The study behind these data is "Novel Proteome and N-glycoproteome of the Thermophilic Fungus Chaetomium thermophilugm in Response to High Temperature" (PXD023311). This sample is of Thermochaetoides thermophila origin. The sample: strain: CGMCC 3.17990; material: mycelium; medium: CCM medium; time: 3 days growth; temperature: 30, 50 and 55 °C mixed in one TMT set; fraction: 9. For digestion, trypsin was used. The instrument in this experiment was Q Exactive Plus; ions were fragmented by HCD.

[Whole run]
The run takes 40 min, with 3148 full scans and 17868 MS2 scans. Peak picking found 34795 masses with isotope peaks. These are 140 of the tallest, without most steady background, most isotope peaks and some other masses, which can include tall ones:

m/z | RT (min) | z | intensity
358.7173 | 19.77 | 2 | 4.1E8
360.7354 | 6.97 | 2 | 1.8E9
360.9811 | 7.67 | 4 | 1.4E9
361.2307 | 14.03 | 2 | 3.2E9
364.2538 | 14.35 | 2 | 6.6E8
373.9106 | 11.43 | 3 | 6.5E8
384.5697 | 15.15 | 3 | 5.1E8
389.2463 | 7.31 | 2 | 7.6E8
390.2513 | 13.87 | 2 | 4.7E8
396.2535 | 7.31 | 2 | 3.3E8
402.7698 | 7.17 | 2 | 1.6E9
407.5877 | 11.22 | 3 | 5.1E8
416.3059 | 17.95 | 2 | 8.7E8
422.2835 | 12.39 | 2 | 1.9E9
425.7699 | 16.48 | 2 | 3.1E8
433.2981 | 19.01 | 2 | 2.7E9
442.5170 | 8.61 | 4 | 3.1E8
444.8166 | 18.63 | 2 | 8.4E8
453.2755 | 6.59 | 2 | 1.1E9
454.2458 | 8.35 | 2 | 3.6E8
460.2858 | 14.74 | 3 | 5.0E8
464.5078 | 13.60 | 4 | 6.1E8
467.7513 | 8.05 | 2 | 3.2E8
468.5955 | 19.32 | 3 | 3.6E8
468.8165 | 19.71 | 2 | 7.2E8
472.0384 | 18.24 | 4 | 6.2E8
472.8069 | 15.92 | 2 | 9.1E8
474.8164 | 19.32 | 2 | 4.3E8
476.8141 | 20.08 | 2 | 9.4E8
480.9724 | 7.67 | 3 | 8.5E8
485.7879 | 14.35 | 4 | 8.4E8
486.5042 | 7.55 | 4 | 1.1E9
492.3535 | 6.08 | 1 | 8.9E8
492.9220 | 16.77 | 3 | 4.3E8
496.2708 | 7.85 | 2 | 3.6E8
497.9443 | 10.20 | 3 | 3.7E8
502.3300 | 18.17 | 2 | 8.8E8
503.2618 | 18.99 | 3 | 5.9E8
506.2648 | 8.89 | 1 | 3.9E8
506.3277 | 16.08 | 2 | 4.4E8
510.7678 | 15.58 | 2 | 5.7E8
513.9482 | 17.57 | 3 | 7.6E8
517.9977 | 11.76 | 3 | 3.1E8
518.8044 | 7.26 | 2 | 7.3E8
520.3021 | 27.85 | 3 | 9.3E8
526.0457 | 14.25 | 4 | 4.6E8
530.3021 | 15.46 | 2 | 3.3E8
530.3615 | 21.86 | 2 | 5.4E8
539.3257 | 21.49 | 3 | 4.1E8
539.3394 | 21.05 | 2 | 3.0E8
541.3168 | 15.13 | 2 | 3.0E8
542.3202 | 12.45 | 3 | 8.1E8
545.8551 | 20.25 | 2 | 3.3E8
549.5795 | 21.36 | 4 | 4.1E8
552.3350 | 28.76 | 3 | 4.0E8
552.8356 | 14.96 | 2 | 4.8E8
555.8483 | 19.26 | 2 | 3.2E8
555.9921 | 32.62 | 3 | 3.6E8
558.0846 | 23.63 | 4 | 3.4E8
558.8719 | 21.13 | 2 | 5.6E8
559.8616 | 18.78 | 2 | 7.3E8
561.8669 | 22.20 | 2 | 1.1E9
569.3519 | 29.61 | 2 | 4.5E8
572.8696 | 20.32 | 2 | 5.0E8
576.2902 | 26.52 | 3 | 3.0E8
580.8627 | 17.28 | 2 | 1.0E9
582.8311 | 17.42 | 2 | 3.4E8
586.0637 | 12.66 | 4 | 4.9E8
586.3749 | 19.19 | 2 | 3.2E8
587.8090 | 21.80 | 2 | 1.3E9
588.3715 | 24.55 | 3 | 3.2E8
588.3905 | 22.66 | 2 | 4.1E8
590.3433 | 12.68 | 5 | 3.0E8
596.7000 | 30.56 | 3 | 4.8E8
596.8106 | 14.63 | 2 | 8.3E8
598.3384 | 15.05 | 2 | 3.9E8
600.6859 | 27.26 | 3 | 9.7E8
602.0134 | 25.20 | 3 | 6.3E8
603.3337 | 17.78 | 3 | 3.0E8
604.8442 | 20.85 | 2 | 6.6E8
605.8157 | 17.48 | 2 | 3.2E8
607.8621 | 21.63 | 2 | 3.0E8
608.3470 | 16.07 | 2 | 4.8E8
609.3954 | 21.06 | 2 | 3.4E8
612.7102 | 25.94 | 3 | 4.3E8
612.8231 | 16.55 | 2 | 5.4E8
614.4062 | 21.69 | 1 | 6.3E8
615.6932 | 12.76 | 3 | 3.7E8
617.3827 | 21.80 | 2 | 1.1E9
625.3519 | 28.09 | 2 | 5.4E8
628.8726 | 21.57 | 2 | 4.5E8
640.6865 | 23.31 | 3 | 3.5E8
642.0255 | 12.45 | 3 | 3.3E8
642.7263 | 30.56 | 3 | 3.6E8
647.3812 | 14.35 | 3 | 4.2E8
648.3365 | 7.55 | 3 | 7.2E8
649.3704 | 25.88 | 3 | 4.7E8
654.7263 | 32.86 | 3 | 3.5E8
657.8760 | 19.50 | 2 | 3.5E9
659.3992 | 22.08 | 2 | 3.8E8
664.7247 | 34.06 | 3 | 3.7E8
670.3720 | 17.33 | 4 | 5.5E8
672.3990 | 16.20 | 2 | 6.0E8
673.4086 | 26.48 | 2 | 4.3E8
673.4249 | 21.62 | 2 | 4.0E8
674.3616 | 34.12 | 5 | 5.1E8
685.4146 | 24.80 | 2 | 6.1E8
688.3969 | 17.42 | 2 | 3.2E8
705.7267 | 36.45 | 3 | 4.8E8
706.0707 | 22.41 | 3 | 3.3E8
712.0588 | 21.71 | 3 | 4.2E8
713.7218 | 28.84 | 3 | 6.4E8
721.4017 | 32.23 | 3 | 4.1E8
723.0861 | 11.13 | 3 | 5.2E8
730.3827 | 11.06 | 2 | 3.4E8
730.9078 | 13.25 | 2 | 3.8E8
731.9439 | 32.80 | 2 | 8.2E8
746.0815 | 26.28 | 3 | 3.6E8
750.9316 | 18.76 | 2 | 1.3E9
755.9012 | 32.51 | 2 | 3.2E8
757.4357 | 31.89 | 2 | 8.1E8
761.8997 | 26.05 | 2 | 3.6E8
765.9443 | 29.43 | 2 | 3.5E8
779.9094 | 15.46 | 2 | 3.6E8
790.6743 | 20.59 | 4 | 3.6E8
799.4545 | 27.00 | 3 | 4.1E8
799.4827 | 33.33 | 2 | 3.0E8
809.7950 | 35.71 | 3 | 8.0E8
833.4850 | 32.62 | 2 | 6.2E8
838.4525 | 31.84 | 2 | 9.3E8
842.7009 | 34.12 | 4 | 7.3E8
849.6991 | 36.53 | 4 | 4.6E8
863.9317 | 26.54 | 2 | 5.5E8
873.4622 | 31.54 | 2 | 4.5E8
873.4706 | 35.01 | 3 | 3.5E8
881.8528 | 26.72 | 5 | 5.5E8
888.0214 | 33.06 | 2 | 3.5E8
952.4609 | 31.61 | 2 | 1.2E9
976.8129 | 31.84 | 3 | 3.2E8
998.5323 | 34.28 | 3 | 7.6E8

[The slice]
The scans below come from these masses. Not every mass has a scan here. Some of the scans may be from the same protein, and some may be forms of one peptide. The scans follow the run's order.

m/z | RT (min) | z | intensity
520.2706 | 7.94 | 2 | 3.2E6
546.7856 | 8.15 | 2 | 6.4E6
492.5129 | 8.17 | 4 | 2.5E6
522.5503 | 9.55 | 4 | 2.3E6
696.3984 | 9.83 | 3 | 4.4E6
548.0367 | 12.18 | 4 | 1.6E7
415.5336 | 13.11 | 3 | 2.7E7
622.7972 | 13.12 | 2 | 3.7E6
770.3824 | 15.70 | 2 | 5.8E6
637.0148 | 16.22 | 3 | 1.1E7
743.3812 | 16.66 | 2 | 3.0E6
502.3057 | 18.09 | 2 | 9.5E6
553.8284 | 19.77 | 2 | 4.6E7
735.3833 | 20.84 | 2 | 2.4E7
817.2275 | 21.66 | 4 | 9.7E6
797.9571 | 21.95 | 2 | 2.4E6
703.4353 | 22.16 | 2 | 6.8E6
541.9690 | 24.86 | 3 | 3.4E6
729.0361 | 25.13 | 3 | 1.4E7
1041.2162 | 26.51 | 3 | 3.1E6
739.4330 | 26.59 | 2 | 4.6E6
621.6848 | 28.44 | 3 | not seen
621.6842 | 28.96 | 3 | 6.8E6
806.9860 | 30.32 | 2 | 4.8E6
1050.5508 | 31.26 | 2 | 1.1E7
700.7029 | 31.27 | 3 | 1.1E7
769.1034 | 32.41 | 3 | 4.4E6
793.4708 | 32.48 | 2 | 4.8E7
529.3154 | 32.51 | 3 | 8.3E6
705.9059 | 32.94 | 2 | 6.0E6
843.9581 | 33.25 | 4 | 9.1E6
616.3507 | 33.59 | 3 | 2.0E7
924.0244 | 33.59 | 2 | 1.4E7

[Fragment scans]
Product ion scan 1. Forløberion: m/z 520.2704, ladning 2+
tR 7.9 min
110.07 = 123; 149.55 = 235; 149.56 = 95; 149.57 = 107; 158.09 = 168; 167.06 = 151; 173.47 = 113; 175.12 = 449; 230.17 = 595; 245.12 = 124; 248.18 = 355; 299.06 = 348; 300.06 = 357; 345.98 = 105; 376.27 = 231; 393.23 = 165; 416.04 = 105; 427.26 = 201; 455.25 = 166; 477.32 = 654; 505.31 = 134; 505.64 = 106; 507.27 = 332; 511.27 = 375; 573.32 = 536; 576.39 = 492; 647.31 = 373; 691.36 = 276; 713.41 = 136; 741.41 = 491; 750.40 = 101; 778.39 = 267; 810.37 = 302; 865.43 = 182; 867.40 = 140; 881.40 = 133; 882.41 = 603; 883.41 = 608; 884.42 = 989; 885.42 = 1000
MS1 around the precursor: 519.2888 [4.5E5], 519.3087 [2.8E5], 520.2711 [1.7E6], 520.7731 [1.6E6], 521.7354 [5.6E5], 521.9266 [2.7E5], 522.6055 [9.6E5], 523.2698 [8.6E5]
Best match: [TMT6plex]-YGGPSSSR
Estimated confidence: confident, 99%
Annotation: y1 (175.12), y7 (647.31), b1 (393.23), b3 (507.27), b5 (691.36), b6 (778.39), b7 (865.43), y1-NH3 (158.09), y2-NH3 (245.12), a6 (750.40), parent-H2O++ (511.27), cleaved tag (230.17)

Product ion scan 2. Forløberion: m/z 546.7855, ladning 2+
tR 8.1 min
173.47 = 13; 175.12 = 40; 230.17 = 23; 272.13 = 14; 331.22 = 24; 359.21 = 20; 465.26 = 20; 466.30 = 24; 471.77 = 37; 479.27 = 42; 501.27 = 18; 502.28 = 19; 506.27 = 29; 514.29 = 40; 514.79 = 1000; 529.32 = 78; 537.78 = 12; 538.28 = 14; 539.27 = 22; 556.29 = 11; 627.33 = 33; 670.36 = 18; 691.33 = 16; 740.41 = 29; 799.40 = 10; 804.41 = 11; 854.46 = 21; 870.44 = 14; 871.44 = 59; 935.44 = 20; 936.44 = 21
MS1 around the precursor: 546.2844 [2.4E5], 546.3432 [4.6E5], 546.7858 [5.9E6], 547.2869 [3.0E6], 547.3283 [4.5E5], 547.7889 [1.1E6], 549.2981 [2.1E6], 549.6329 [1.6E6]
Best match: [TMT6plex]-EM[Oxidation]NALNR
Estimated confidence: fairly confident, 90%
Annotation: y1 (175.12), b1 (359.21), b4 (691.33), b5 (804.41), y2-NH3 (272.13), y6-CH4SO (670.36), b3-CH4SO (556.29), b4-CH4SO (627.33), b5-CH4SO (740.41), b6-CH4SO (854.46), a1 (331.22), parent-CH4SO++ (514.79), parent-H2O++ (537.78), parent-NH3++ (538.28), cleaved tag (230.17)

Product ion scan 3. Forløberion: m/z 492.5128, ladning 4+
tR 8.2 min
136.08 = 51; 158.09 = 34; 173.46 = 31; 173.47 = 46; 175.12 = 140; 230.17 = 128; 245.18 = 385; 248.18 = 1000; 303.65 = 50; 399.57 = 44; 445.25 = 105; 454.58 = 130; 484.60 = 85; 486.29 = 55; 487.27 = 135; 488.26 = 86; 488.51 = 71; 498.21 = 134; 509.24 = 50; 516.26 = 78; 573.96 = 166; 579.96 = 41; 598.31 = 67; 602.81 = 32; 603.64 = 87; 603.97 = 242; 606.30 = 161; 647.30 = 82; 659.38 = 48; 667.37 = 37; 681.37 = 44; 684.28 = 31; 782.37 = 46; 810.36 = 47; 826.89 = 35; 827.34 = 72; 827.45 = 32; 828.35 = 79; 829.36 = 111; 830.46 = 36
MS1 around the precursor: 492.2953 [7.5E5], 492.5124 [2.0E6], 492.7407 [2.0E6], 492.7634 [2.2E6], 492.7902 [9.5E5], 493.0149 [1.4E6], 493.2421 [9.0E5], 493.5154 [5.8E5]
Best match: unknown

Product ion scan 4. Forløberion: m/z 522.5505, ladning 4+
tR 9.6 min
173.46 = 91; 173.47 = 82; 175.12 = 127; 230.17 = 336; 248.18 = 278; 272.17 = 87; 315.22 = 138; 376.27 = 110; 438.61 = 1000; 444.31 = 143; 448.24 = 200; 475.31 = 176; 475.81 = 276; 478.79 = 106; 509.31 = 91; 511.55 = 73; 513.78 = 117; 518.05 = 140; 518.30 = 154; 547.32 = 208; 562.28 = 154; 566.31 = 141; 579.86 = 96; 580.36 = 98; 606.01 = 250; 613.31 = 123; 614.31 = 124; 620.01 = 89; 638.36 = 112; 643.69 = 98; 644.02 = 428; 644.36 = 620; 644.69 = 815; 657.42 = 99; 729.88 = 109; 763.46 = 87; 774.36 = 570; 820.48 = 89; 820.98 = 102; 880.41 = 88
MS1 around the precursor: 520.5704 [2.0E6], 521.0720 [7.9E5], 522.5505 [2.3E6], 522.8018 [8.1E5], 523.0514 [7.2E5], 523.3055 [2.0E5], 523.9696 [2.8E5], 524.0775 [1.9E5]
Best match: [TMT6plex]-W[Dioxidation]NPDK[TMT6plex]PTEK[TMT6plex]PR
Estimated confidence: fairly confident, 90%
Annotation: y1 (175.12), y2 (272.17), y3++ (315.22), y6++ (478.79), y7++ (657.42), y7+++ (438.61), y9++ (763.46), y9+++ (509.31), y10++ (820.48), y10+++ (547.32), b1 (448.24), b2 (562.28), b4 (774.36), b5++ (566.31), b8++ (729.88), b9+++ (606.01), b10+++ (638.36), parent-H2O++++ (518.05), parent-NH3++++ (518.30), cleaved tag (230.17), y10++ iso1 (820.98)

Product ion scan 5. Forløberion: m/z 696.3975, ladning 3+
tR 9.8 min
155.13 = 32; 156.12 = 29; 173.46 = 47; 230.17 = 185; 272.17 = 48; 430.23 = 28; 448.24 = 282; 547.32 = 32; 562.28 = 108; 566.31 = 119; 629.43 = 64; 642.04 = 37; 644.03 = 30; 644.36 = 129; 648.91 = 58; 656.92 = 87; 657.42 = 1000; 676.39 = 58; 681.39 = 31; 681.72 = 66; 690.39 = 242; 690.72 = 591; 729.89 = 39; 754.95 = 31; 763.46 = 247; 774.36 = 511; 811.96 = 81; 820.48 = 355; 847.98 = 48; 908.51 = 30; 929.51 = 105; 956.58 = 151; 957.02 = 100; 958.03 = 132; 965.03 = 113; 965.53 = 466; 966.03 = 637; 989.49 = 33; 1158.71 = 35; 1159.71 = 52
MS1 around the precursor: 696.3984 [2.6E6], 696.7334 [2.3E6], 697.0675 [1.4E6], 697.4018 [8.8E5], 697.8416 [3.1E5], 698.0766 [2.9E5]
The same neutral mass as scan 4, at another charge and at about the same time. The peaks in common include that scan's b4, b5++, b8++, y2, y7++, y9++, y10++ and y10+++.
Best match: [TMT6plex]-W[Dioxidation]NPDK[TMT6plex]PTEK[TMT6plex]PR
Estimated confidence: fairly confident, 90%
Annotation: y2 (272.17), y3 (629.43), y7++ (657.42), y9++ (763.46), y10++ (820.48), y10+++ (547.32), b1 (448.24), b2 (562.28), b4 (774.36), b5++ (566.31), b8++ (729.89), b9++ (908.51), y7-NH3++ (648.91), y9-NH3++ (754.95), y10-NH3++ (811.96), parent-H2O+++ (690.39), parent-NH3+++ (690.72), cleaved tag (230.17)

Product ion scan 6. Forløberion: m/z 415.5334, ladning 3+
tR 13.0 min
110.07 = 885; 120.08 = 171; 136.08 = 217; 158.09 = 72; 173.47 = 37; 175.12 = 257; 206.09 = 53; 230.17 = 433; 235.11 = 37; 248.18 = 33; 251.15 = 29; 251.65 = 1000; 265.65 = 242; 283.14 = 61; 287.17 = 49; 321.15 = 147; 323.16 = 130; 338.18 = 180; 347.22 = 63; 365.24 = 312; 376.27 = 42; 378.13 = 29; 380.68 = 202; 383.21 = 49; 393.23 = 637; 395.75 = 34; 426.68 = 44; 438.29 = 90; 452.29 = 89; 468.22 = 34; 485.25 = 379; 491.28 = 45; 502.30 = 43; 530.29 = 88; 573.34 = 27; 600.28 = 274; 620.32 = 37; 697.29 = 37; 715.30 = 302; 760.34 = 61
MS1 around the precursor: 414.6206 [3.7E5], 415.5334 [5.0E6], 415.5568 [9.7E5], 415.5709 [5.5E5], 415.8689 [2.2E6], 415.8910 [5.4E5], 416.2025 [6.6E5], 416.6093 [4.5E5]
Best match: [TMT6plex]-YHDDFYR
Estimated confidence: confident, 99%
Annotation: y1 (175.12), y2 (338.18), y3 (485.25), y4 (600.28), y5 (715.30), y6++ (426.68), b1 (393.23), b2 (530.29), b2++ (265.65), b3++ (323.16), b4 (760.34), b4++ (380.68), y1-NH3 (158.09), y2-NH3 (321.15), y3-NH3 (468.22), y5-H2O (697.29), a1 (365.24), a2 (502.30), DDF internal (378.13), immonium H (110.07), immonium F (120.08), immonium Y (136.08), cleaved tag (230.17)

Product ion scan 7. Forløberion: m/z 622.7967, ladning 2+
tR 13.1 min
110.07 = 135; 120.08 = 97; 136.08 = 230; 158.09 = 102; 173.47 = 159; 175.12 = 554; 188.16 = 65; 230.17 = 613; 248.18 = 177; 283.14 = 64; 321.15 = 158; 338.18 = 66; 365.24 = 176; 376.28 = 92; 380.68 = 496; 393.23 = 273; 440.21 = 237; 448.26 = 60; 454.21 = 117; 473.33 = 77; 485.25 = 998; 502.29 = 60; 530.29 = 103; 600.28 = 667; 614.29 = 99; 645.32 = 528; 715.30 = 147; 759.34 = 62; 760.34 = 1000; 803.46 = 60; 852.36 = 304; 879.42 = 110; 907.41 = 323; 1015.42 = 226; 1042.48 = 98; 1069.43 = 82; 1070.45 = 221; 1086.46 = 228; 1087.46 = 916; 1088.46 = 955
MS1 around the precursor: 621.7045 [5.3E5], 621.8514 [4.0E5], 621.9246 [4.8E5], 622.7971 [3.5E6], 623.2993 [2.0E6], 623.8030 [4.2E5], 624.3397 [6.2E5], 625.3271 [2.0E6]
The same neutral mass as scan 6, in a different charge state and at about the same time. Shared peaks include scan 6's b2, b4, b4++, y1, y2, y3, y4 and y5.
Best match: [TMT6plex]-YHDDFYR
Estimated confidence: confident, 99%
Annotation: y1 (175.12), y2 (338.18), y3 (485.25), y4 (600.28), y5 (715.30), y6 (852.36), b1 (393.23), b2 (530.29), b3 (645.32), b4 (760.34), b4++ (380.68), b5 (907.41), b5++ (454.21), y1-NH3 (158.09), y2-NH3 (321.15), a1 (365.24), a2 (502.29), a5 (879.42), parent-NH3++ (614.29), immonium H (110.07), immonium F (120.08), immonium Y (136.08), cleaved tag (230.17)

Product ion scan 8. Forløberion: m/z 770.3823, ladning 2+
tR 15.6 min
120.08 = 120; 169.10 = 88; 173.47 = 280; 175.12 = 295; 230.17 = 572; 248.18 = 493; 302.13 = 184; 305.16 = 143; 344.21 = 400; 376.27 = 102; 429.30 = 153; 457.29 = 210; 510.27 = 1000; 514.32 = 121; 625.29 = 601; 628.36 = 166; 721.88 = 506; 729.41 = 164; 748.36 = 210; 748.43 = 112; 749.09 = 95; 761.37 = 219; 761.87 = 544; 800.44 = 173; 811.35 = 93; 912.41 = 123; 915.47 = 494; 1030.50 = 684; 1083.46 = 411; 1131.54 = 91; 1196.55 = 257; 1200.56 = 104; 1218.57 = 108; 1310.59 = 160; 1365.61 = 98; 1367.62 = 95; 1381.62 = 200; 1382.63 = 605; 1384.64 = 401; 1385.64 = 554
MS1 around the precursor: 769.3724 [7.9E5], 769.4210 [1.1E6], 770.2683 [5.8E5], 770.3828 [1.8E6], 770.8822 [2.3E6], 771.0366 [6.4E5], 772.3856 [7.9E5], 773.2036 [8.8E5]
Best match: [TMT6plex]-NLGNTADDTSFR
Estimated confidence: confident, 99%
Annotation: y1 (175.12), y4 (510.27), y5 (625.29), y7 (811.35), y8 (912.41), y10 (1083.46), y11 (1196.55), b1 (344.21), b2 (457.29), b3 (514.32), b4 (628.36), b5 (729.41), b6 (800.44), b7 (915.47), b8 (1030.50), b9 (1131.54), b10 (1218.57), y2-NH3 (305.16), b10-H2O (1200.56), a2 (429.30), parent-H2O++ (761.37), parent-NH3++ (761.87), immonium F (120.08), cleaved tag (230.17)

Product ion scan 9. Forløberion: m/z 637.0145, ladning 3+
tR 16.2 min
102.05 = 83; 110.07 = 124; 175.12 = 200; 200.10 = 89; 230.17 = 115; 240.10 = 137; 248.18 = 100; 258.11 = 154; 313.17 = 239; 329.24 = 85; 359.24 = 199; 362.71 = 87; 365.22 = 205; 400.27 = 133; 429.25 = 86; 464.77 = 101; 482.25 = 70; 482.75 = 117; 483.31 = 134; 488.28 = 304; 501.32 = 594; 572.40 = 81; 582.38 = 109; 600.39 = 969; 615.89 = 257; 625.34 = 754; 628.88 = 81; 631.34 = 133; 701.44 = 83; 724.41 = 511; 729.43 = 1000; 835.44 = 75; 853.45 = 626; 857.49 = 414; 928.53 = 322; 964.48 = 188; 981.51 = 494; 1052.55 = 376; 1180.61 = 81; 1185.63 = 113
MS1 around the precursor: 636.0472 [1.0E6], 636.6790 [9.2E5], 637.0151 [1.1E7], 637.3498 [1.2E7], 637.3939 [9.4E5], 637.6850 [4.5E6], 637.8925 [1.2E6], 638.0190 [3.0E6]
Best match: [TMT6plex]-VATVEQAQEVHEAIR
Estimated confidence: confident, 99%
Annotation: y1 (175.12), y3 (359.24), y4 (488.28), y5 (625.34), y5++ (313.17), y6 (724.41), y6++ (362.71), y7 (853.45), y8 (981.51), y9 (1052.55), y10 (1180.61), b1 (329.24), b2 (400.27), b3 (501.32), b4 (600.39), b5 (729.43), b6 (857.49), b7 (928.53), b9 (1185.63), y7-H2O (835.44), y8-NH3 (964.48), y8-H2O++ (482.25), y8-NH3++ (482.75), b3-H2O (483.31), b4-H2O (582.38), a4 (572.40), a5 (701.44), parent-NH3+++ (631.34), QA internal (200.10), EQ-H2O internal (240.10), EQ internal (258.11), immonium E (102.05), immonium H (110.07), cleaved tag (230.17)

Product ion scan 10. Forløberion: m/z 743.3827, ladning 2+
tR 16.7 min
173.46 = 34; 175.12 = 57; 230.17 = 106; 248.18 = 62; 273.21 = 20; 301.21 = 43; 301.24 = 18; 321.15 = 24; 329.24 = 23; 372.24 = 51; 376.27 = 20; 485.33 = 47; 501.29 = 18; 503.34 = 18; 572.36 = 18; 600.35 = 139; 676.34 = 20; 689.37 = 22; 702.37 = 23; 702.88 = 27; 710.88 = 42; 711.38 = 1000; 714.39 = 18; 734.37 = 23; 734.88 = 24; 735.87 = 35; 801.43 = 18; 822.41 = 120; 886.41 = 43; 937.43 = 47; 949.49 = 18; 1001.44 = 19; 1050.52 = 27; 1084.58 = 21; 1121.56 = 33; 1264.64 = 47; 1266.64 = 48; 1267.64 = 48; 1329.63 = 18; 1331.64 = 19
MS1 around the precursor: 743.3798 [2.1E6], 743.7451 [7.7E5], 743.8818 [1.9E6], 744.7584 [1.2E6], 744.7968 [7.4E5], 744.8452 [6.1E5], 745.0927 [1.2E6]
Best match: [TMT6plex]-AALN[Deamidated]NSM[Oxidation]SLYR
Estimated confidence: confident, 99%
Annotation: y1 (175.12), y7 (886.41), b1 (301.21), b2 (372.24), b3 (485.33), b4 (600.35), b5 (714.39), b6 (801.43), y2-NH3 (321.15), y7-CH4SO (822.41), y8-CH4SO (937.43), y9-CH4SO (1050.52), y10-CH4SO (1121.56), b9-CH4SO (1084.58), a1 (273.21), a4 (572.36), parent-CH4SO++ (711.38), parent-H2O++ (734.37), cleaved tag (230.17), parent-H2O++ iso1 (734.88)

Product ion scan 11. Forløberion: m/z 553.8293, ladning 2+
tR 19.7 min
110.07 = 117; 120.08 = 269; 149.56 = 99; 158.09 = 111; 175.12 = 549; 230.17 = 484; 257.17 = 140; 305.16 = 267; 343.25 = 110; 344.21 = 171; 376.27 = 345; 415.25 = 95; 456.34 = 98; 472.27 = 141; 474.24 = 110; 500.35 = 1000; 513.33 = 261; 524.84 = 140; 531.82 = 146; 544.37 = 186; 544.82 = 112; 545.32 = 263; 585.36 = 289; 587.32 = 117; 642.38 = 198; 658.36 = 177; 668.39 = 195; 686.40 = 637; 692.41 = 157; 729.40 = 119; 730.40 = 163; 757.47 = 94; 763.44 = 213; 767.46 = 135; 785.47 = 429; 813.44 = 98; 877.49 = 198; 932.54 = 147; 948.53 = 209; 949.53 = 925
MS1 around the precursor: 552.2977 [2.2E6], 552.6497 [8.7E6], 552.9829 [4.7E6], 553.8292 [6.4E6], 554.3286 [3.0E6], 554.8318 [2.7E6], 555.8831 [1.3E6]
Best match: [TMT6plex]-NAGLTVFR
Estimated confidence: confident, 99%
Annotation: y1 (175.12), y6 (692.41), y7 (763.44), b1 (344.21), b2 (415.25), b3 (472.27), b4 (585.36), b5 (686.40), b6 (785.47), b7 (932.54), y1-NH3 (158.09), y2-NH3 (305.16), b5-H2O (668.39), b6-H2O (767.46), a6 (757.47), parent-H2O++ (544.82), parent-NH3++ (545.32), immonium F (120.08), cleaved tag (230.17)

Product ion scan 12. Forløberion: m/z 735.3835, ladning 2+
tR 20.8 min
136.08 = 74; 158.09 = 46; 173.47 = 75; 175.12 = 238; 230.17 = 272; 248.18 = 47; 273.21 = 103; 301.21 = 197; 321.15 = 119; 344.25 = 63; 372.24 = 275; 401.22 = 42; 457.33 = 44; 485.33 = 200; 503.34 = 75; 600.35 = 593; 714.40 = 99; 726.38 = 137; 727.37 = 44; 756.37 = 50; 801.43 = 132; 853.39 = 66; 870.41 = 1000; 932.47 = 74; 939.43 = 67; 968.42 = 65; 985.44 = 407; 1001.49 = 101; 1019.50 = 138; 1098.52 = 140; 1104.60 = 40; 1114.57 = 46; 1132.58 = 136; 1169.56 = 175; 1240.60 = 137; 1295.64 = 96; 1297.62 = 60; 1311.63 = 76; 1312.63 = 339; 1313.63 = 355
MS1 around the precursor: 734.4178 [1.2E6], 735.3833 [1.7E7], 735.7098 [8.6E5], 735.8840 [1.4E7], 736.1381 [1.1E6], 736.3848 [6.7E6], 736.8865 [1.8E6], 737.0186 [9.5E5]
Relative to scan 10, the neutral mass is about 16.00 Da lighter. Shared peaks include that scan's b1, b2, b3, b4, b5, b6 and y1. Moved by the same mass: scan 10's y7 to 870.41.
Best match: [TMT6plex]-AALN[Deamidated]NSMSLYR
Estimated confidence: confident, 99%
Annotation: y1 (175.12), y6 (756.37), y7 (870.41), y8 (985.44), y9 (1098.52), y10 (1169.56), b1 (301.21), b2 (372.24), b3 (485.33), b4 (600.35), b5 (714.40), b6 (801.43), b7 (932.47), b8 (1019.50), b9 (1132.58), b10 (1295.64), y1-NH3 (158.09), y2-NH3 (321.15), y7-NH3 (853.39), y8-NH3 (968.42), b8-H2O (1001.49), b9-H2O (1114.57), a1 (273.21), a2 (344.25), a3 (457.33), parent-H2O++ (726.38), immonium Y (136.08), cleaved tag (230.17)

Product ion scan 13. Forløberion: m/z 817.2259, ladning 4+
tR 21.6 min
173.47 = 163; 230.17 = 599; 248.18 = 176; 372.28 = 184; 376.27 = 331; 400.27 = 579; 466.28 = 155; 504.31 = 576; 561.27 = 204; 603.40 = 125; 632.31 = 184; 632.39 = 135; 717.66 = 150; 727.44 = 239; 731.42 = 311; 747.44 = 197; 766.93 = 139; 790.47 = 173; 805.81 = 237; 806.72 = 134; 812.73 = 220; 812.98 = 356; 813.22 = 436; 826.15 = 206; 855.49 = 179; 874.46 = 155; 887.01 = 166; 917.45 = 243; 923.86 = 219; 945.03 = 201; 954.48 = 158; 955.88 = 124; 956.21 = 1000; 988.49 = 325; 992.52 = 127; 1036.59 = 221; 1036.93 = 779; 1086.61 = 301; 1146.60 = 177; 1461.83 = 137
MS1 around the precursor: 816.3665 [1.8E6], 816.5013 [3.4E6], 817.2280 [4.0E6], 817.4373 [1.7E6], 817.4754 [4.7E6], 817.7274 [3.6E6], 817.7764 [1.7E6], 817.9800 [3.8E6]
Best match: [TMT6plex]-GLPPGAEGLK[TMT6plex]DEVTK[TMT6plex]PAQSAAANK[TMT6plex]
Estimated confidence: fairly confident, 90%
Annotation: y1 (376.27), y4 (632.39), y6 (790.47), y9 (1086.61), y13++ (887.01), y17+++ (805.81), y21+++ (923.86), y22+++ (956.21), b2 (400.27), b11++ (747.44), b15+++ (727.44), b18+++ (826.15), a2 (372.28), parent-H2O++++ (812.73), parent-NH3++++ (812.98), cleaved tag (230.17), parent-NH3++++ iso1 (813.22)
Likely interfering peptide: [TMT6plex]-ESDAWVAPIEDSPK[TMT6plex]PPPR/3 at m/z 817.11, with y4 (466.28), b3 (561.27), b4 (632.31), b6 (917.45), b7 (988.49), y11 (1461.83)

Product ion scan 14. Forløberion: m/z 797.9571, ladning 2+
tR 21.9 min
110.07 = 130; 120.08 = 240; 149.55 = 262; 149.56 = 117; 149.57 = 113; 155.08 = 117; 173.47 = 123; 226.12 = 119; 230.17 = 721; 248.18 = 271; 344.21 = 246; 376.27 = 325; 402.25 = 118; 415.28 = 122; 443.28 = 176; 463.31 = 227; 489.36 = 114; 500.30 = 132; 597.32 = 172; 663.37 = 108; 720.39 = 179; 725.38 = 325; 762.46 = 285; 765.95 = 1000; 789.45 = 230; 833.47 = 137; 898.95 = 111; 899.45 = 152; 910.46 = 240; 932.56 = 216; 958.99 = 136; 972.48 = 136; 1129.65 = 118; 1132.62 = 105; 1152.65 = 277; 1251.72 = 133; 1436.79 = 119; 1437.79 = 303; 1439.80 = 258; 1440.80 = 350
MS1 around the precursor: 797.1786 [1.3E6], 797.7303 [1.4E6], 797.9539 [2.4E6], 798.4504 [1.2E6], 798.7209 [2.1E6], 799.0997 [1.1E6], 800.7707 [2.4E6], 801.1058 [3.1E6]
Best match: [TMT6plex]-NVGYGIGLESK[TMT6plex]
Estimated confidence: fairly confident, 90%
Annotation: y1 (376.27), y2 (463.31), y5 (762.46), y7 (932.56), y9 (1152.65), y10 (1251.72), b1 (344.21), b2 (443.28), b3 (500.30), b4 (663.37), b5 (720.39), b6 (833.47), b9 (1132.62), a2 (415.28), parent-NH3++ (789.45), cleaved tag (230.17)

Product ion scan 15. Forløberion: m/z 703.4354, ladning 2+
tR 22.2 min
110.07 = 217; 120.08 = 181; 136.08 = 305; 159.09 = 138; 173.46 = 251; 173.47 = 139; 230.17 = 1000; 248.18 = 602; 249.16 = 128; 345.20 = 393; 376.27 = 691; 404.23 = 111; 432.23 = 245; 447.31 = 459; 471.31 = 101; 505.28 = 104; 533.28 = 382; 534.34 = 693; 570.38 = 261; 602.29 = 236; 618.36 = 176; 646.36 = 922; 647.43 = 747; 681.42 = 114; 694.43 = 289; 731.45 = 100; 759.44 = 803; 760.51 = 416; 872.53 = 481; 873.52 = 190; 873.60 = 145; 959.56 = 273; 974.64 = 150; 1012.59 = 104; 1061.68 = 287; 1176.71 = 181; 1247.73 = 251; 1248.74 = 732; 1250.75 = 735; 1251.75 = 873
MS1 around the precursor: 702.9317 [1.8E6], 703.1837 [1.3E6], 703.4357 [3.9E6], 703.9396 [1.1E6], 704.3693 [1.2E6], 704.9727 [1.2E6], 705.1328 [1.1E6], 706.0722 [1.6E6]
Best match: [TMT6plex]-DSTLILSAK[TMT6plex]
Estimated confidence: confident, 99%
Annotation: y1 (376.27), y2 (447.31), y3 (534.34), y4 (647.43), y5 (760.51), y6 (873.60), y7 (974.64), y8 (1061.68), b1 (345.20), b2 (432.23), b3 (533.28), b4 (646.36), b5 (759.44), b6 (872.53), b7 (959.56), b8-H2O (1012.59), a2 (404.23), a3 (505.28), a4 (618.36), a5 (731.45), parent-H2O++ (694.43), cleaved tag (230.17)

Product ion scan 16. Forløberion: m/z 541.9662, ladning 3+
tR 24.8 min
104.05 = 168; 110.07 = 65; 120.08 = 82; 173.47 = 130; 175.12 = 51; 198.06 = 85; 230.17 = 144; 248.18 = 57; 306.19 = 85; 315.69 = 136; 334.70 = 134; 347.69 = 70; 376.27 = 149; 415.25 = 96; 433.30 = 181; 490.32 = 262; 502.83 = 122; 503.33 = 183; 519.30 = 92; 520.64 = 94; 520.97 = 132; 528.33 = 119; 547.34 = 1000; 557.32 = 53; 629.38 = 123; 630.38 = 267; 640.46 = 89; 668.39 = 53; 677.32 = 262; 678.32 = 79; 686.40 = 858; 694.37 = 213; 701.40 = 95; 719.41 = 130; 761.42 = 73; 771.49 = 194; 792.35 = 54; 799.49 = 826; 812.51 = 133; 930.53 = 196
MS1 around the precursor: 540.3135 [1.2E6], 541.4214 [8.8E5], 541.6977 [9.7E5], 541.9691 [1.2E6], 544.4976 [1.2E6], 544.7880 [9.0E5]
Best match: [TMT6plex]-NALTGLMM[Oxidation]GGGK[TMT6plex]
Estimated confidence: fairly confident, 90%
Annotation: y1 (376.27), y2 (433.30), y3 (490.32), y4 (547.34), y5 (694.37), y5++ (347.69), b2 (415.25), b3 (528.33), b4 (629.38), b5 (686.40), b6 (799.49), b7 (930.53), y5-CH4SO (630.38), y5-CH4SO++ (315.69), y6-CH4SO (761.42), b5-H2O (668.39), a6 (771.49), parent-CH4SO+++ (520.64), immonium M (104.05), cleaved tag (230.17), parent-CH4SO+++ iso1 (520.97)

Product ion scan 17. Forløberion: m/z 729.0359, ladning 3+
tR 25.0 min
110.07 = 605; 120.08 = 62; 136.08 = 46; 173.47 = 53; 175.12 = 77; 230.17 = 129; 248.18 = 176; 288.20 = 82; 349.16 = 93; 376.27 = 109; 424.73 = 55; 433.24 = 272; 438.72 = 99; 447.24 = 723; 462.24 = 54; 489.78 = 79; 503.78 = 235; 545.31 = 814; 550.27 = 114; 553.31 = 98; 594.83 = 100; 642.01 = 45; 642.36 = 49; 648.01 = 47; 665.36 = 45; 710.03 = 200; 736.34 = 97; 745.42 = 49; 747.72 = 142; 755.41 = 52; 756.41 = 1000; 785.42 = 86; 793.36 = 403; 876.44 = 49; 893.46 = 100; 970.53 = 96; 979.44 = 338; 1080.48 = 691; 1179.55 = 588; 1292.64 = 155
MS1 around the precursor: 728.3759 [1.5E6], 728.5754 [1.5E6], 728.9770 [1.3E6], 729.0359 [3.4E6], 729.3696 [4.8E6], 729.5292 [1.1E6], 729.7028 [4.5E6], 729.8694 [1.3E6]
Best match: [TMT6plex]-SLDPNHLVTWGGEGGFNR
Estimated confidence: confident, 99%
Annotation: y1 (175.12), y5 (550.27), y7 (736.34), y8 (793.36), y9 (979.44), y10 (1080.48), y11 (1179.55), y12 (1292.64), b3 (545.31), b4 (642.36), b5 (756.41), b6 (893.46), b6++ (447.24), b7++ (503.78), b8++ (553.31), b6-NH3 (876.44), b6-NH3++ (438.72), b9-H2O++ (594.83), PNH internal (349.16), PNHL internal (462.24), immonium H (110.07), immonium F (120.08), cleaved tag (230.17)

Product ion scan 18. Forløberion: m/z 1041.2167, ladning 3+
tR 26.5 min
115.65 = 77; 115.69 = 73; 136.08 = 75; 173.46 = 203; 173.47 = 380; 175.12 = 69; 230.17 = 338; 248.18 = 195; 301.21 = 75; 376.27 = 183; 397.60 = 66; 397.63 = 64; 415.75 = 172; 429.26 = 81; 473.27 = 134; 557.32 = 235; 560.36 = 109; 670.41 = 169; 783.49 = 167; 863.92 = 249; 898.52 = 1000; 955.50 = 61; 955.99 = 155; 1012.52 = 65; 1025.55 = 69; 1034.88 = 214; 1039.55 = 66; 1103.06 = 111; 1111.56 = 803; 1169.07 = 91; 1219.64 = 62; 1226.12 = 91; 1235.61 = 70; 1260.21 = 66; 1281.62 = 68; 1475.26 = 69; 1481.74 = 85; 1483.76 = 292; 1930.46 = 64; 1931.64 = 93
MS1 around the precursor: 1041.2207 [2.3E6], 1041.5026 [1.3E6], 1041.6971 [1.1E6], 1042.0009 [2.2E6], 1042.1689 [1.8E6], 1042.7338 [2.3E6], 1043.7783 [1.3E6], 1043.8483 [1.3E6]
Best match: [TMT6plex]-AQQLLDPSQGLGFTSLSSDDRNPSK[TMT6plex] with an M+2 precursor
Estimated confidence: fairly confident, 90%
Annotation: y1 (376.27), y3 (560.36), y5++ (415.75), y6++ (473.27), y16++ (955.50), y19++ (1111.56), y20++ (1169.07), b1 (301.21), b2 (429.26), b3 (557.32), b4 (670.41), b5 (783.49), b6 (898.52), y19-NH3++ (1103.06), parent-NH3+++ (1034.88), cleaved tag (230.17), y16++ iso1 (955.99)

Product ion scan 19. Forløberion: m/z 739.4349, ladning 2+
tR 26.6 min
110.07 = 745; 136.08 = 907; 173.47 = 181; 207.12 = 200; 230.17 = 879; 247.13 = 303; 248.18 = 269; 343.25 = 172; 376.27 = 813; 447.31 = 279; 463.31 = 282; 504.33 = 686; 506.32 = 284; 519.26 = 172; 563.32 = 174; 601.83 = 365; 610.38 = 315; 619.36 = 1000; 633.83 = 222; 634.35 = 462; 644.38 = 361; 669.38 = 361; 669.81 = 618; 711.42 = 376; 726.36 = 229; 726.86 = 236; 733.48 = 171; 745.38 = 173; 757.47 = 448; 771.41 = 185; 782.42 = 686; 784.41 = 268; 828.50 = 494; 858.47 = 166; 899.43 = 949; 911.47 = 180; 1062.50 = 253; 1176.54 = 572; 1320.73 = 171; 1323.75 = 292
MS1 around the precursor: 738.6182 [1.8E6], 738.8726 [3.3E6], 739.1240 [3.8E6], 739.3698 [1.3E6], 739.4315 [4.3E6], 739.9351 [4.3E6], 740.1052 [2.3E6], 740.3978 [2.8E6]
Best match: [TMT6plex]-C[Carbamidomethyl]GIGQLIMK[TMT6plex]
Estimated confidence: fairly confident, 90%
Annotation: y1 (376.27), y4 (733.48), b5 (745.38), b6 (858.47), cleaved tag (230.17)

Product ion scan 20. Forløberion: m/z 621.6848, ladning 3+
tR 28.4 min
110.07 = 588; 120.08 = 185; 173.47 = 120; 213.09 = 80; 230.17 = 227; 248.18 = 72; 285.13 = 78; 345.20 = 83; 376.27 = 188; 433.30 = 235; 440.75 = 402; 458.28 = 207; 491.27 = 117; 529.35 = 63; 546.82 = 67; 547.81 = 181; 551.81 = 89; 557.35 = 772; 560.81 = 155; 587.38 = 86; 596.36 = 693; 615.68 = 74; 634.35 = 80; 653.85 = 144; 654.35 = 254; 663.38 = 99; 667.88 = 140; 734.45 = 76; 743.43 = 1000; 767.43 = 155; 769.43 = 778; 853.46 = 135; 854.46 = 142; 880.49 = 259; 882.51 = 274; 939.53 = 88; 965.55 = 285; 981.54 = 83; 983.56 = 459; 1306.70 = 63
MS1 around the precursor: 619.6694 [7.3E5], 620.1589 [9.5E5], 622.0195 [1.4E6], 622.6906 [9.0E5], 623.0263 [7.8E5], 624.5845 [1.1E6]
Best match: unidentified

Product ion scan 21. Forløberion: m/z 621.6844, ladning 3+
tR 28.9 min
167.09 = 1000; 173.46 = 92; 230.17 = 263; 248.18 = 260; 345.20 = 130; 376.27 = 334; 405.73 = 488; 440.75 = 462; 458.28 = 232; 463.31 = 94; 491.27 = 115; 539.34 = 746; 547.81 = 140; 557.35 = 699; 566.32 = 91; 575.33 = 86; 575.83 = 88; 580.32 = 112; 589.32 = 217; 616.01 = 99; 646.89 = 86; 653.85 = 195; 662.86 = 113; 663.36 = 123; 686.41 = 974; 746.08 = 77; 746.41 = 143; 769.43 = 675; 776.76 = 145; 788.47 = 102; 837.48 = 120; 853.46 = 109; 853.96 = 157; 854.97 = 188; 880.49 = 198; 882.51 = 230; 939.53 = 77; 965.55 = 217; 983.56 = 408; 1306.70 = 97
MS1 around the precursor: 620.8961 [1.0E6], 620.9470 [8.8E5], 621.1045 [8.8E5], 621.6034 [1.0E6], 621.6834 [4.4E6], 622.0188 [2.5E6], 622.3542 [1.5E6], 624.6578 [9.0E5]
Best match: [TMT6plex]-DLVPDLTH[Carbamidomethyl]FYK[TMT6plex]
Estimated confidence: fairly confident, 90%
Annotation: y1 (376.27), y2 (539.34), y3 (686.41), y4 (880.49), y4++ (440.75), y5++ (491.27), y6++ (547.81), y8 (1306.70), y8++ (653.85), b1 (345.20), b2 (458.28), b3 (557.35), b5 (769.43), b6 (882.51), b7 (983.56), b8++ (589.32), b9++ (662.86), b7-H2O (965.55), b8-H2O++ (580.32), parent-NH3+++ (616.01), cleaved tag (230.17), b9++ iso1 (663.36)

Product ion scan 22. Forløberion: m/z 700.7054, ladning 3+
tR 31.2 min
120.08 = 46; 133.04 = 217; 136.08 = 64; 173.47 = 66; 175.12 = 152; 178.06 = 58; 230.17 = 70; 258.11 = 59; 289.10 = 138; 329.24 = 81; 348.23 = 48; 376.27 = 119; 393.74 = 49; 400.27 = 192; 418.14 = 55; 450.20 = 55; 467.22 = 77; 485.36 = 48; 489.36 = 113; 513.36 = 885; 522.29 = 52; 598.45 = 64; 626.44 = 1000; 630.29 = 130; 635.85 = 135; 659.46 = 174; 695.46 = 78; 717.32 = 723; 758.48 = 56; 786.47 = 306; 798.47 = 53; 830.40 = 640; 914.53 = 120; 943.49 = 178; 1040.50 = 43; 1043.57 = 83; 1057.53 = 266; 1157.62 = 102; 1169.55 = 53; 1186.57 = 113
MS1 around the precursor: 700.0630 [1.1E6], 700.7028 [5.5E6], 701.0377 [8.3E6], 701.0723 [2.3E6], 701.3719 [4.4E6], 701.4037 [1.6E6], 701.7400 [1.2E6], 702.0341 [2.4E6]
Best match: [TMT6plex]-VALIC[Carbamidomethyl]QENLISYYER
Estimated confidence: confident, 99%
Annotation: y1 (175.12), y3 (467.22), y4 (630.29), y5 (717.32), y6 (830.40), y7 (943.49), y8 (1057.53), y9 (1186.57), b1 (329.24), b2 (400.27), b3 (513.36), b4 (626.44), b5 (786.47), b6 (914.53), b7 (1043.57), b8 (1157.62), y3-NH3 (450.20), y8-NH3 (1040.50), y9-NH3 (1169.55), a3 (485.36), a4 (598.45), a5 (758.48), QE internal (258.11), C[Carbamidomethyl]Q internal (289.10), C[Carbamidomethyl]QE internal (418.14), immonium C(cam) (133.04), immonium Y (136.08), cleaved tag (230.17)

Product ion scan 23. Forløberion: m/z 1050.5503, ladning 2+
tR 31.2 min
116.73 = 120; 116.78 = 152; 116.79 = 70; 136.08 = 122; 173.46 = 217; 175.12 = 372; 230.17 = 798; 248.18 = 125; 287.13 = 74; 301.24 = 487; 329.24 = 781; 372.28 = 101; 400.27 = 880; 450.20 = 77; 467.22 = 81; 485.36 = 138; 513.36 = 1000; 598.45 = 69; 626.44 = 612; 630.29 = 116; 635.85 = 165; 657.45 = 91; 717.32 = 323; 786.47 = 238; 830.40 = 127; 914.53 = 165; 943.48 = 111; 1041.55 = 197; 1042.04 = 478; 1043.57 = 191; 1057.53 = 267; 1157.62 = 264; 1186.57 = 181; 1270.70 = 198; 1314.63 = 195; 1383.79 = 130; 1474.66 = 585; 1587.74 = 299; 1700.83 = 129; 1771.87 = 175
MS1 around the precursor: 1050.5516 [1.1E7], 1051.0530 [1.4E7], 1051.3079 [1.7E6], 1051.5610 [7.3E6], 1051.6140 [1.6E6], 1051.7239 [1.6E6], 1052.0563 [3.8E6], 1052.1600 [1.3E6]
Same neutral mass as scan 22, at another charge and at about the same time. The peaks in common include scan 22's y1, y3, y4, y5, y6, y7, y8 and y9.
Best match: [TMT6plex]-VALIC[Carbamidomethyl]QENLISYYER
Estimated confidence: confident, 99%
Annotation: y1 (175.12), y3 (467.22), y4 (630.29), y5 (717.32), y6 (830.40), y7 (943.48), y8 (1057.53), y9 (1186.57), y10 (1314.63), y11 (1474.66), y12 (1587.74), y13 (1700.83), y14 (1771.87), b1 (329.24), b2 (400.27), b3 (513.36), b4 (626.44), b5 (786.47), b6 (914.53), b7 (1043.57), b8 (1157.62), b9 (1270.70), b10 (1383.79), y2-NH3 (287.13), y3-NH3 (450.20), a1 (301.24), a2 (372.28), a3 (485.36), a4 (598.45), parent-H2O++ (1041.55), parent-NH3++ (1042.04), immonium Y (136.08), cleaved tag (230.17)

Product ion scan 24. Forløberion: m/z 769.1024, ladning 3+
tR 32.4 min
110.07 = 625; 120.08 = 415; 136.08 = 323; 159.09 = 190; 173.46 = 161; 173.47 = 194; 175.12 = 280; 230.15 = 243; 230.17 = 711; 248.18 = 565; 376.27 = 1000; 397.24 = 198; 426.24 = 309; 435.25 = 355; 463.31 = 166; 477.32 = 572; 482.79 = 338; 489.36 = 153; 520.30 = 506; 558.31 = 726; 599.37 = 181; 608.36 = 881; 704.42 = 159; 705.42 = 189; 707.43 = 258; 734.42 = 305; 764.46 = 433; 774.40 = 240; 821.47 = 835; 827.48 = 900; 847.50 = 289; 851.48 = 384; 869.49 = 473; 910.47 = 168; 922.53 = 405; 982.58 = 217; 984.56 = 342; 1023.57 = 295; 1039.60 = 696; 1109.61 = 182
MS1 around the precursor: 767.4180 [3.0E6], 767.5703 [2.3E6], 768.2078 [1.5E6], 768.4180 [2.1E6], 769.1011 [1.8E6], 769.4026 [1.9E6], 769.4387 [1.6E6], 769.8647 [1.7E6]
Best match: [TMT6plex]-ANIALDPANPLHITLPTFR with an M+2 precursor
Estimated confidence: leaning, 65%
Runners-up: [TMT6plex]-ANIALDPAN[Deamidated]PLHITLPTFR with an M+1 precursor [doubtful, 10%]; something unlisted [doubtful, 25%]
Either deamidation, or the instrument picked a heavier isotope.
Annotation, assuming the first: y1 (175.12), y6 (734.42), y7 (847.50), y8 (984.56), b4 (599.37), b6 (827.48), b9 (1109.61), b2-H2O (397.24), immonium H (110.07), immonium F (120.08), cleaved tag (230.17)

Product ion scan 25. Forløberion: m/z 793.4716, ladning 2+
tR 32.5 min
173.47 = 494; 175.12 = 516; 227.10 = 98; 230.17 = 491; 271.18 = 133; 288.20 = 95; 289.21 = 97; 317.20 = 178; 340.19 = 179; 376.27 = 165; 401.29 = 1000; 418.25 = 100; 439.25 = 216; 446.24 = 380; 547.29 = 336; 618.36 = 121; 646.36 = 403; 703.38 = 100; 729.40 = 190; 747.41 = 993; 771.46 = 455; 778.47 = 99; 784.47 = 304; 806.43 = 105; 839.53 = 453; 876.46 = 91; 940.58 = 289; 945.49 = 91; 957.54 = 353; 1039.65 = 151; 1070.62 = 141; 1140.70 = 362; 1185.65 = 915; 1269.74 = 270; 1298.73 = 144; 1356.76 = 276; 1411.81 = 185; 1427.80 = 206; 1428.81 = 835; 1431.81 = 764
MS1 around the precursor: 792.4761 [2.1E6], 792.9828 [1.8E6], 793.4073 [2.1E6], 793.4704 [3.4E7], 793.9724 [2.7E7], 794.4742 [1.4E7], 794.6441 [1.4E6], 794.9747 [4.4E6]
Best match: [TMT6plex]-SETVTPLIDILR
Estimated confidence: confident, 99%
Annotation: y1 (175.12), y2 (288.20), y3 (401.29), y7 (839.53), y8 (940.58), y9 (1039.65), y10 (1140.70), y11 (1269.74), b1 (317.20), b2 (446.24), b3 (547.29), b4 (646.36), b5 (747.41), b7 (957.54), b8 (1070.62), b9 (1185.65), b10 (1298.73), b11 (1411.81), y2-NH3 (271.18), b5-H2O (729.40), a1 (289.21), a2 (418.25), a4 (618.36), parent-H2O++ (784.47), PLID internal (439.25), cleaved tag (230.17)

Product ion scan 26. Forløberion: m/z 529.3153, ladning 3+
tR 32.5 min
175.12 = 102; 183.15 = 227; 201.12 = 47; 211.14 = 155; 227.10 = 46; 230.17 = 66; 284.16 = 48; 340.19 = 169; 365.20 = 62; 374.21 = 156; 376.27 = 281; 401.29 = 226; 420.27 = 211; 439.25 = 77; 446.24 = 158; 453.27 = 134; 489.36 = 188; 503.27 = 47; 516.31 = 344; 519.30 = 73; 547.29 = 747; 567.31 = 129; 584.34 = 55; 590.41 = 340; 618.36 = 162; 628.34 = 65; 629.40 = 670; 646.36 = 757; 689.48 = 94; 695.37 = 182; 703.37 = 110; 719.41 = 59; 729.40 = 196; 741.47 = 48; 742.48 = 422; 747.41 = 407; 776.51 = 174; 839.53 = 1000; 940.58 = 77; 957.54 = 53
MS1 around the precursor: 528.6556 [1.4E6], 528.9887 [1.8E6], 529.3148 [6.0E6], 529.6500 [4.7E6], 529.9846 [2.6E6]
The same neutral mass as scan 25, in a different charge state and at about the same time. Recurring here: that scan's b3, b4, b5, b7, y1, y3, y7 and y8.
Best match: [TMT6plex]-SETVTPLIDILR
Estimated confidence: confident, 99%
Annotation: y1 (175.12), y3 (401.29), y4 (516.31), y5 (629.40), y6 (742.48), y7 (839.53), y7++ (420.27), y8 (940.58), b2 (446.24), b3 (547.29), b4 (646.36), b5 (747.41), b7 (957.54), b5-H2O (729.40), a3 (519.30), a4 (618.36), a5 (719.41), PL-CO internal (183.15), TV internal (201.12), PL internal (211.14), PLID internal (439.25), cleaved tag (230.17)

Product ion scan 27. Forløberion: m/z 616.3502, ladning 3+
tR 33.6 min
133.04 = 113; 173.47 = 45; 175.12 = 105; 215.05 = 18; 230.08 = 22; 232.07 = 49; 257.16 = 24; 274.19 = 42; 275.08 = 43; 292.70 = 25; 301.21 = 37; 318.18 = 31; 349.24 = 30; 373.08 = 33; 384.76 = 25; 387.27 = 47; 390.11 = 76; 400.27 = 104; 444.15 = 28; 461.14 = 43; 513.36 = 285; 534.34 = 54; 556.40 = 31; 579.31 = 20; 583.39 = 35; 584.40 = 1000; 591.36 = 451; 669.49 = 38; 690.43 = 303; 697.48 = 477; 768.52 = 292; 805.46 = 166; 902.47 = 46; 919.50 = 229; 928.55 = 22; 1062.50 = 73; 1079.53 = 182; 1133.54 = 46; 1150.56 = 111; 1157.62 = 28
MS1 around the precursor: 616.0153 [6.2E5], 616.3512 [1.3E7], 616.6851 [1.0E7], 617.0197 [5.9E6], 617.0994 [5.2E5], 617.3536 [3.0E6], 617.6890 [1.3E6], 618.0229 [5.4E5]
Best match: [TMT6plex]-AVLAIAC[Carbamidomethyl]NDVGFLVR
Estimated confidence: confident, 99%
Annotation: y1 (175.12), y2 (274.19), y3 (387.27), y4 (534.34), y5 (591.36), y6 (690.43), y7 (805.46), y8 (919.50), y9 (1079.53), y10 (1150.56), b1 (301.21), b2 (400.27), b3 (513.36), b4 (584.40), b5 (697.48), b6 (768.52), b7 (928.55), b9 (1157.62), y2-NH3 (257.16), y8-NH3 (902.47), y9-NH3 (1062.50), y10-NH3 (1133.54), a4 (556.40), a5 (669.49), ND internal (230.08), AC[Carbamidomethyl] internal (232.07), C[Carbamidomethyl]N internal (275.08), GFL internal (318.18), C[Carbamidomethyl]ND internal (390.11), AC[Carbamidomethyl]ND internal (461.14), immonium C(cam) (133.04)

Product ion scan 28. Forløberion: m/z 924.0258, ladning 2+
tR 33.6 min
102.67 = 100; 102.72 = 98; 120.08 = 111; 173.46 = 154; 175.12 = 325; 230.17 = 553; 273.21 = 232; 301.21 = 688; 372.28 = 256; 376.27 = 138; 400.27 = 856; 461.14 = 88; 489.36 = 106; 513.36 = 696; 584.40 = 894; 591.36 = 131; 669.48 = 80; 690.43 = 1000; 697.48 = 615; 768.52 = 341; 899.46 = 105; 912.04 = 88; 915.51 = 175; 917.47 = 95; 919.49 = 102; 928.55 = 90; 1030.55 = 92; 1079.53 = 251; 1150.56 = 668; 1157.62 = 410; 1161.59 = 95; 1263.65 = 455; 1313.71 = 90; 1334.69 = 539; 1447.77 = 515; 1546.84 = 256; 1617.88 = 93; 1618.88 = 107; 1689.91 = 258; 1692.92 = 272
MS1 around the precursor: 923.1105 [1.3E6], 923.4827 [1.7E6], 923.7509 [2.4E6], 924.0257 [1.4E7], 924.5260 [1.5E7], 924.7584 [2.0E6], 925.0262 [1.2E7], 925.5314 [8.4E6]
The same neutral mass as scan 27, in a different charge state and at about the same time. Shared peaks include scan 27's b7, b9, y1, y5, y6, y8, y9 and y10.
Best match: [TMT6plex]-AVLAIAC[Carbamidomethyl]NDVGFLVR
Estimated confidence: confident, 99%
Annotation: y1 (175.12), y5 (591.36), y6 (690.43), y8 (919.49), y9 (1079.53), y10 (1150.56), y11 (1263.65), y12 (1334.69), y13 (1447.77), y14 (1546.84), b1 (301.21), b2 (400.27), b3 (513.36), b4 (584.40), b5 (697.48), b6 (768.52), b7 (928.55), b9 (1157.62), b11 (1313.71), a1 (273.21), a2 (372.28), a5 (669.48), parent-NH3++ (915.51), AC[Carbamidomethyl]ND internal (461.14), immonium F (120.08), cleaved tag (230.17)

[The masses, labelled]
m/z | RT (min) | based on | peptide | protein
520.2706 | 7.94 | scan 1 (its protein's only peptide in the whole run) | [TMT6plex]-YGGPSSSR | GTPase-activating protein gyp2-like protein (G0RZW8) (rests on one peptide)
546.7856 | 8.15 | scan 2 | [TMT6plex]-EM[Oxidation]NALNR | Mannan endo-1,4-beta-mannosidase A (G0RYT9)
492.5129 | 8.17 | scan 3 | unlabelled | -
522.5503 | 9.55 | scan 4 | [TMT6plex]-W[Dioxidation]NPDK[TMT6plex]PTEK[TMT6plex]PR | Succinate dehydrogenase [ubiquinone] iron-sulfur subunit, mitochondrial (G0SBU7)
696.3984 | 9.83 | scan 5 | [TMT6plex]-W[Dioxidation]NPDK[TMT6plex]PTEK[TMT6plex]PR | Succinate dehydrogenase [ubiquinone] iron-sulfur subunit, mitochondrial (G0SBU7)
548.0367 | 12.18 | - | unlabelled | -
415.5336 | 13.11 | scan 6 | [TMT6plex]-YHDDFYR | Mannan endo-1,4-beta-mannosidase A (G0RYT9)
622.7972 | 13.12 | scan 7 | [TMT6plex]-YHDDFYR | Mannan endo-1,4-beta-mannosidase A (G0RYT9)
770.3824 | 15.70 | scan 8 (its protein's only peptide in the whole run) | [TMT6plex]-NLGNTADDTSFR | polynucleotide adenylyltransferase (G0RZV1) (rests on one peptide)
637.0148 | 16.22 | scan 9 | [TMT6plex]-VATVEQAQEVHEAIR | Triosephosphate isomerase (G0S613)
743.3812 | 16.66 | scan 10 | [TMT6plex]-AALN[Deamidated]NSM[Oxidation]SLYR | Succinate dehydrogenase [ubiquinone] iron-sulfur subunit, mitochondrial (G0SBU7)
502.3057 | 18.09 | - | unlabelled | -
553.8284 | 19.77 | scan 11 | [TMT6plex]-NAGLTVFR | Mannan endo-1,4-beta-mannosidase A (G0RYT9)
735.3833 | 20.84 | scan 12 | [TMT6plex]-AALN[Deamidated]NSMSLYR | Succinate dehydrogenase [ubiquinone] iron-sulfur subunit, mitochondrial (G0SBU7)
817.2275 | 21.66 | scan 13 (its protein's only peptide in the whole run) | [TMT6plex]-GLPPGAEGLK[TMT6plex]DEVTK[TMT6plex]PAQSAAANK[TMT6plex] | WIBG Mago-binding domain-containing protein (G0SC95) (rests on one peptide)
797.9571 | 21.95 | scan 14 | [TMT6plex]-NVGYGIGLESK[TMT6plex] | FACT complex subunit (G0SDN1)
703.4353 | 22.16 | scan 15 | [TMT6plex]-DSTLILSAK[TMT6plex] | FACT complex subunit (G0SDN1)
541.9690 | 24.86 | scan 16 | [TMT6plex]-NALTGLMM[Oxidation]GGGK[TMT6plex] | Glutamate dehydrogenase (G0S7F6)
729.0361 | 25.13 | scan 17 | [TMT6plex]-SLDPNHLVTWGGEGGFNR | Mannan endo-1,4-beta-mannosidase A (G0RYT9)
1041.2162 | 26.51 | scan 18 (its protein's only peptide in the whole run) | [TMT6plex]-AQQLLDPSQGLGFTSLSSDDRNPSK[TMT6plex] with an M+2 precursor | GTPase-activating protein gyp2-like protein (G0RZW8) (rests on one peptide)
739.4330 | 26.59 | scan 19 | [TMT6plex]-C[Carbamidomethyl]GIGQLIMK[TMT6plex] | Arylalkylamine N-acetyltransferase-like protein (G0S8E9)
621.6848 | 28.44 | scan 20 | unlabelled | -
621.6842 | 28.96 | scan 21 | [TMT6plex]-DLVPDLTH[Carbamidomethyl]FYK[TMT6plex] | Succinate dehydrogenase [ubiquinone] iron-sulfur subunit, mitochondrial (G0SBU7)
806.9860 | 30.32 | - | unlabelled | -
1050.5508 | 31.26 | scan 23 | [TMT6plex]-VALIC[Carbamidomethyl]QENLISYYER | Arylalkylamine N-acetyltransferase-like protein (G0S8E9)
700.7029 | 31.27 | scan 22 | [TMT6plex]-VALIC[Carbamidomethyl]QENLISYYER | Arylalkylamine N-acetyltransferase-like protein (G0S8E9)
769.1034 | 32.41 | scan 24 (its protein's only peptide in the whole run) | [TMT6plex]-ANIALDPANPLHITLPTFR with an M+2 precursor (uncertain) | GTPase-activating protein gyp2-like protein (G0RZW8), if the peptide is right (rests on one peptide)
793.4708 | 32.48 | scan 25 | [TMT6plex]-SETVTPLIDILR | Acylphosphatase-like domain-containing protein (G0S0E4)
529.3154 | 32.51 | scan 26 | [TMT6plex]-SETVTPLIDILR | Acylphosphatase-like domain-containing protein (G0S0E4)
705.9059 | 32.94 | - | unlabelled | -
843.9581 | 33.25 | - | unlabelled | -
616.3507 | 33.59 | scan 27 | [TMT6plex]-AVLAIAC[Carbamidomethyl]NDVGFLVR | Acylphosphatase-like domain-containing protein (G0S0E4)
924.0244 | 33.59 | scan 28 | [TMT6plex]-AVLAIAC[Carbamidomethyl]NDVGFLVR | Acylphosphatase-like domain-containing protein (G0S0E4)

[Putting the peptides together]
- Scans 1 and 18: 2 peptides of GTPase-activating protein gyp2-like protein (CTHT_0007900, G0RZW8, Chaetomium thermophilum). These scans cover residues 12-36 and 1086-1093 of its 1159 residues. Scan 24 may belong here too.
- Scans 2, 6, 7, 11 and 17: 4 peptides of Mannan endo-1,4-beta-mannosidase A (CTHT_0000550, G0RYT9, Chaetomium thermophilum). These scans cover residues 77-84, 170-176, 244-261 and 405-411 of its 413 residues.
- Scans 4, 5, 10, 12 and 21: 3 peptides of Succinate dehydrogenase [ubiquinone] iron-sulfur subunit, mitochondrial (CTHT_0054850, G0SBU7, Chaetomium thermophilum). These scans cover residues 63-73, 154-164 and 247-257 of its 287 residues.
- Scans 14 and 15: 2 peptides of FACT complex subunit (CTHT_0052370, G0SDN1, Chaetomium thermophilum). These scans cover residues 359-378 of its 1029 residues.
- Scans 19, 22 and 23: 2 peptides of Arylalkylamine N-acetyltransferase-like protein (CTHT_0029640, G0S8E9, Chaetomium thermophilum). These scans cover residues 269-277 and 292-306 of its 342 residues.
- Scans 25, 26, 27 and 28: 2 peptides of Acylphosphatase-like domain-containing protein (CTHT_0009720, G0S0E4, Chaetomium thermophilum). These scans cover residues 202-213 and 417-431 of its 554 residues.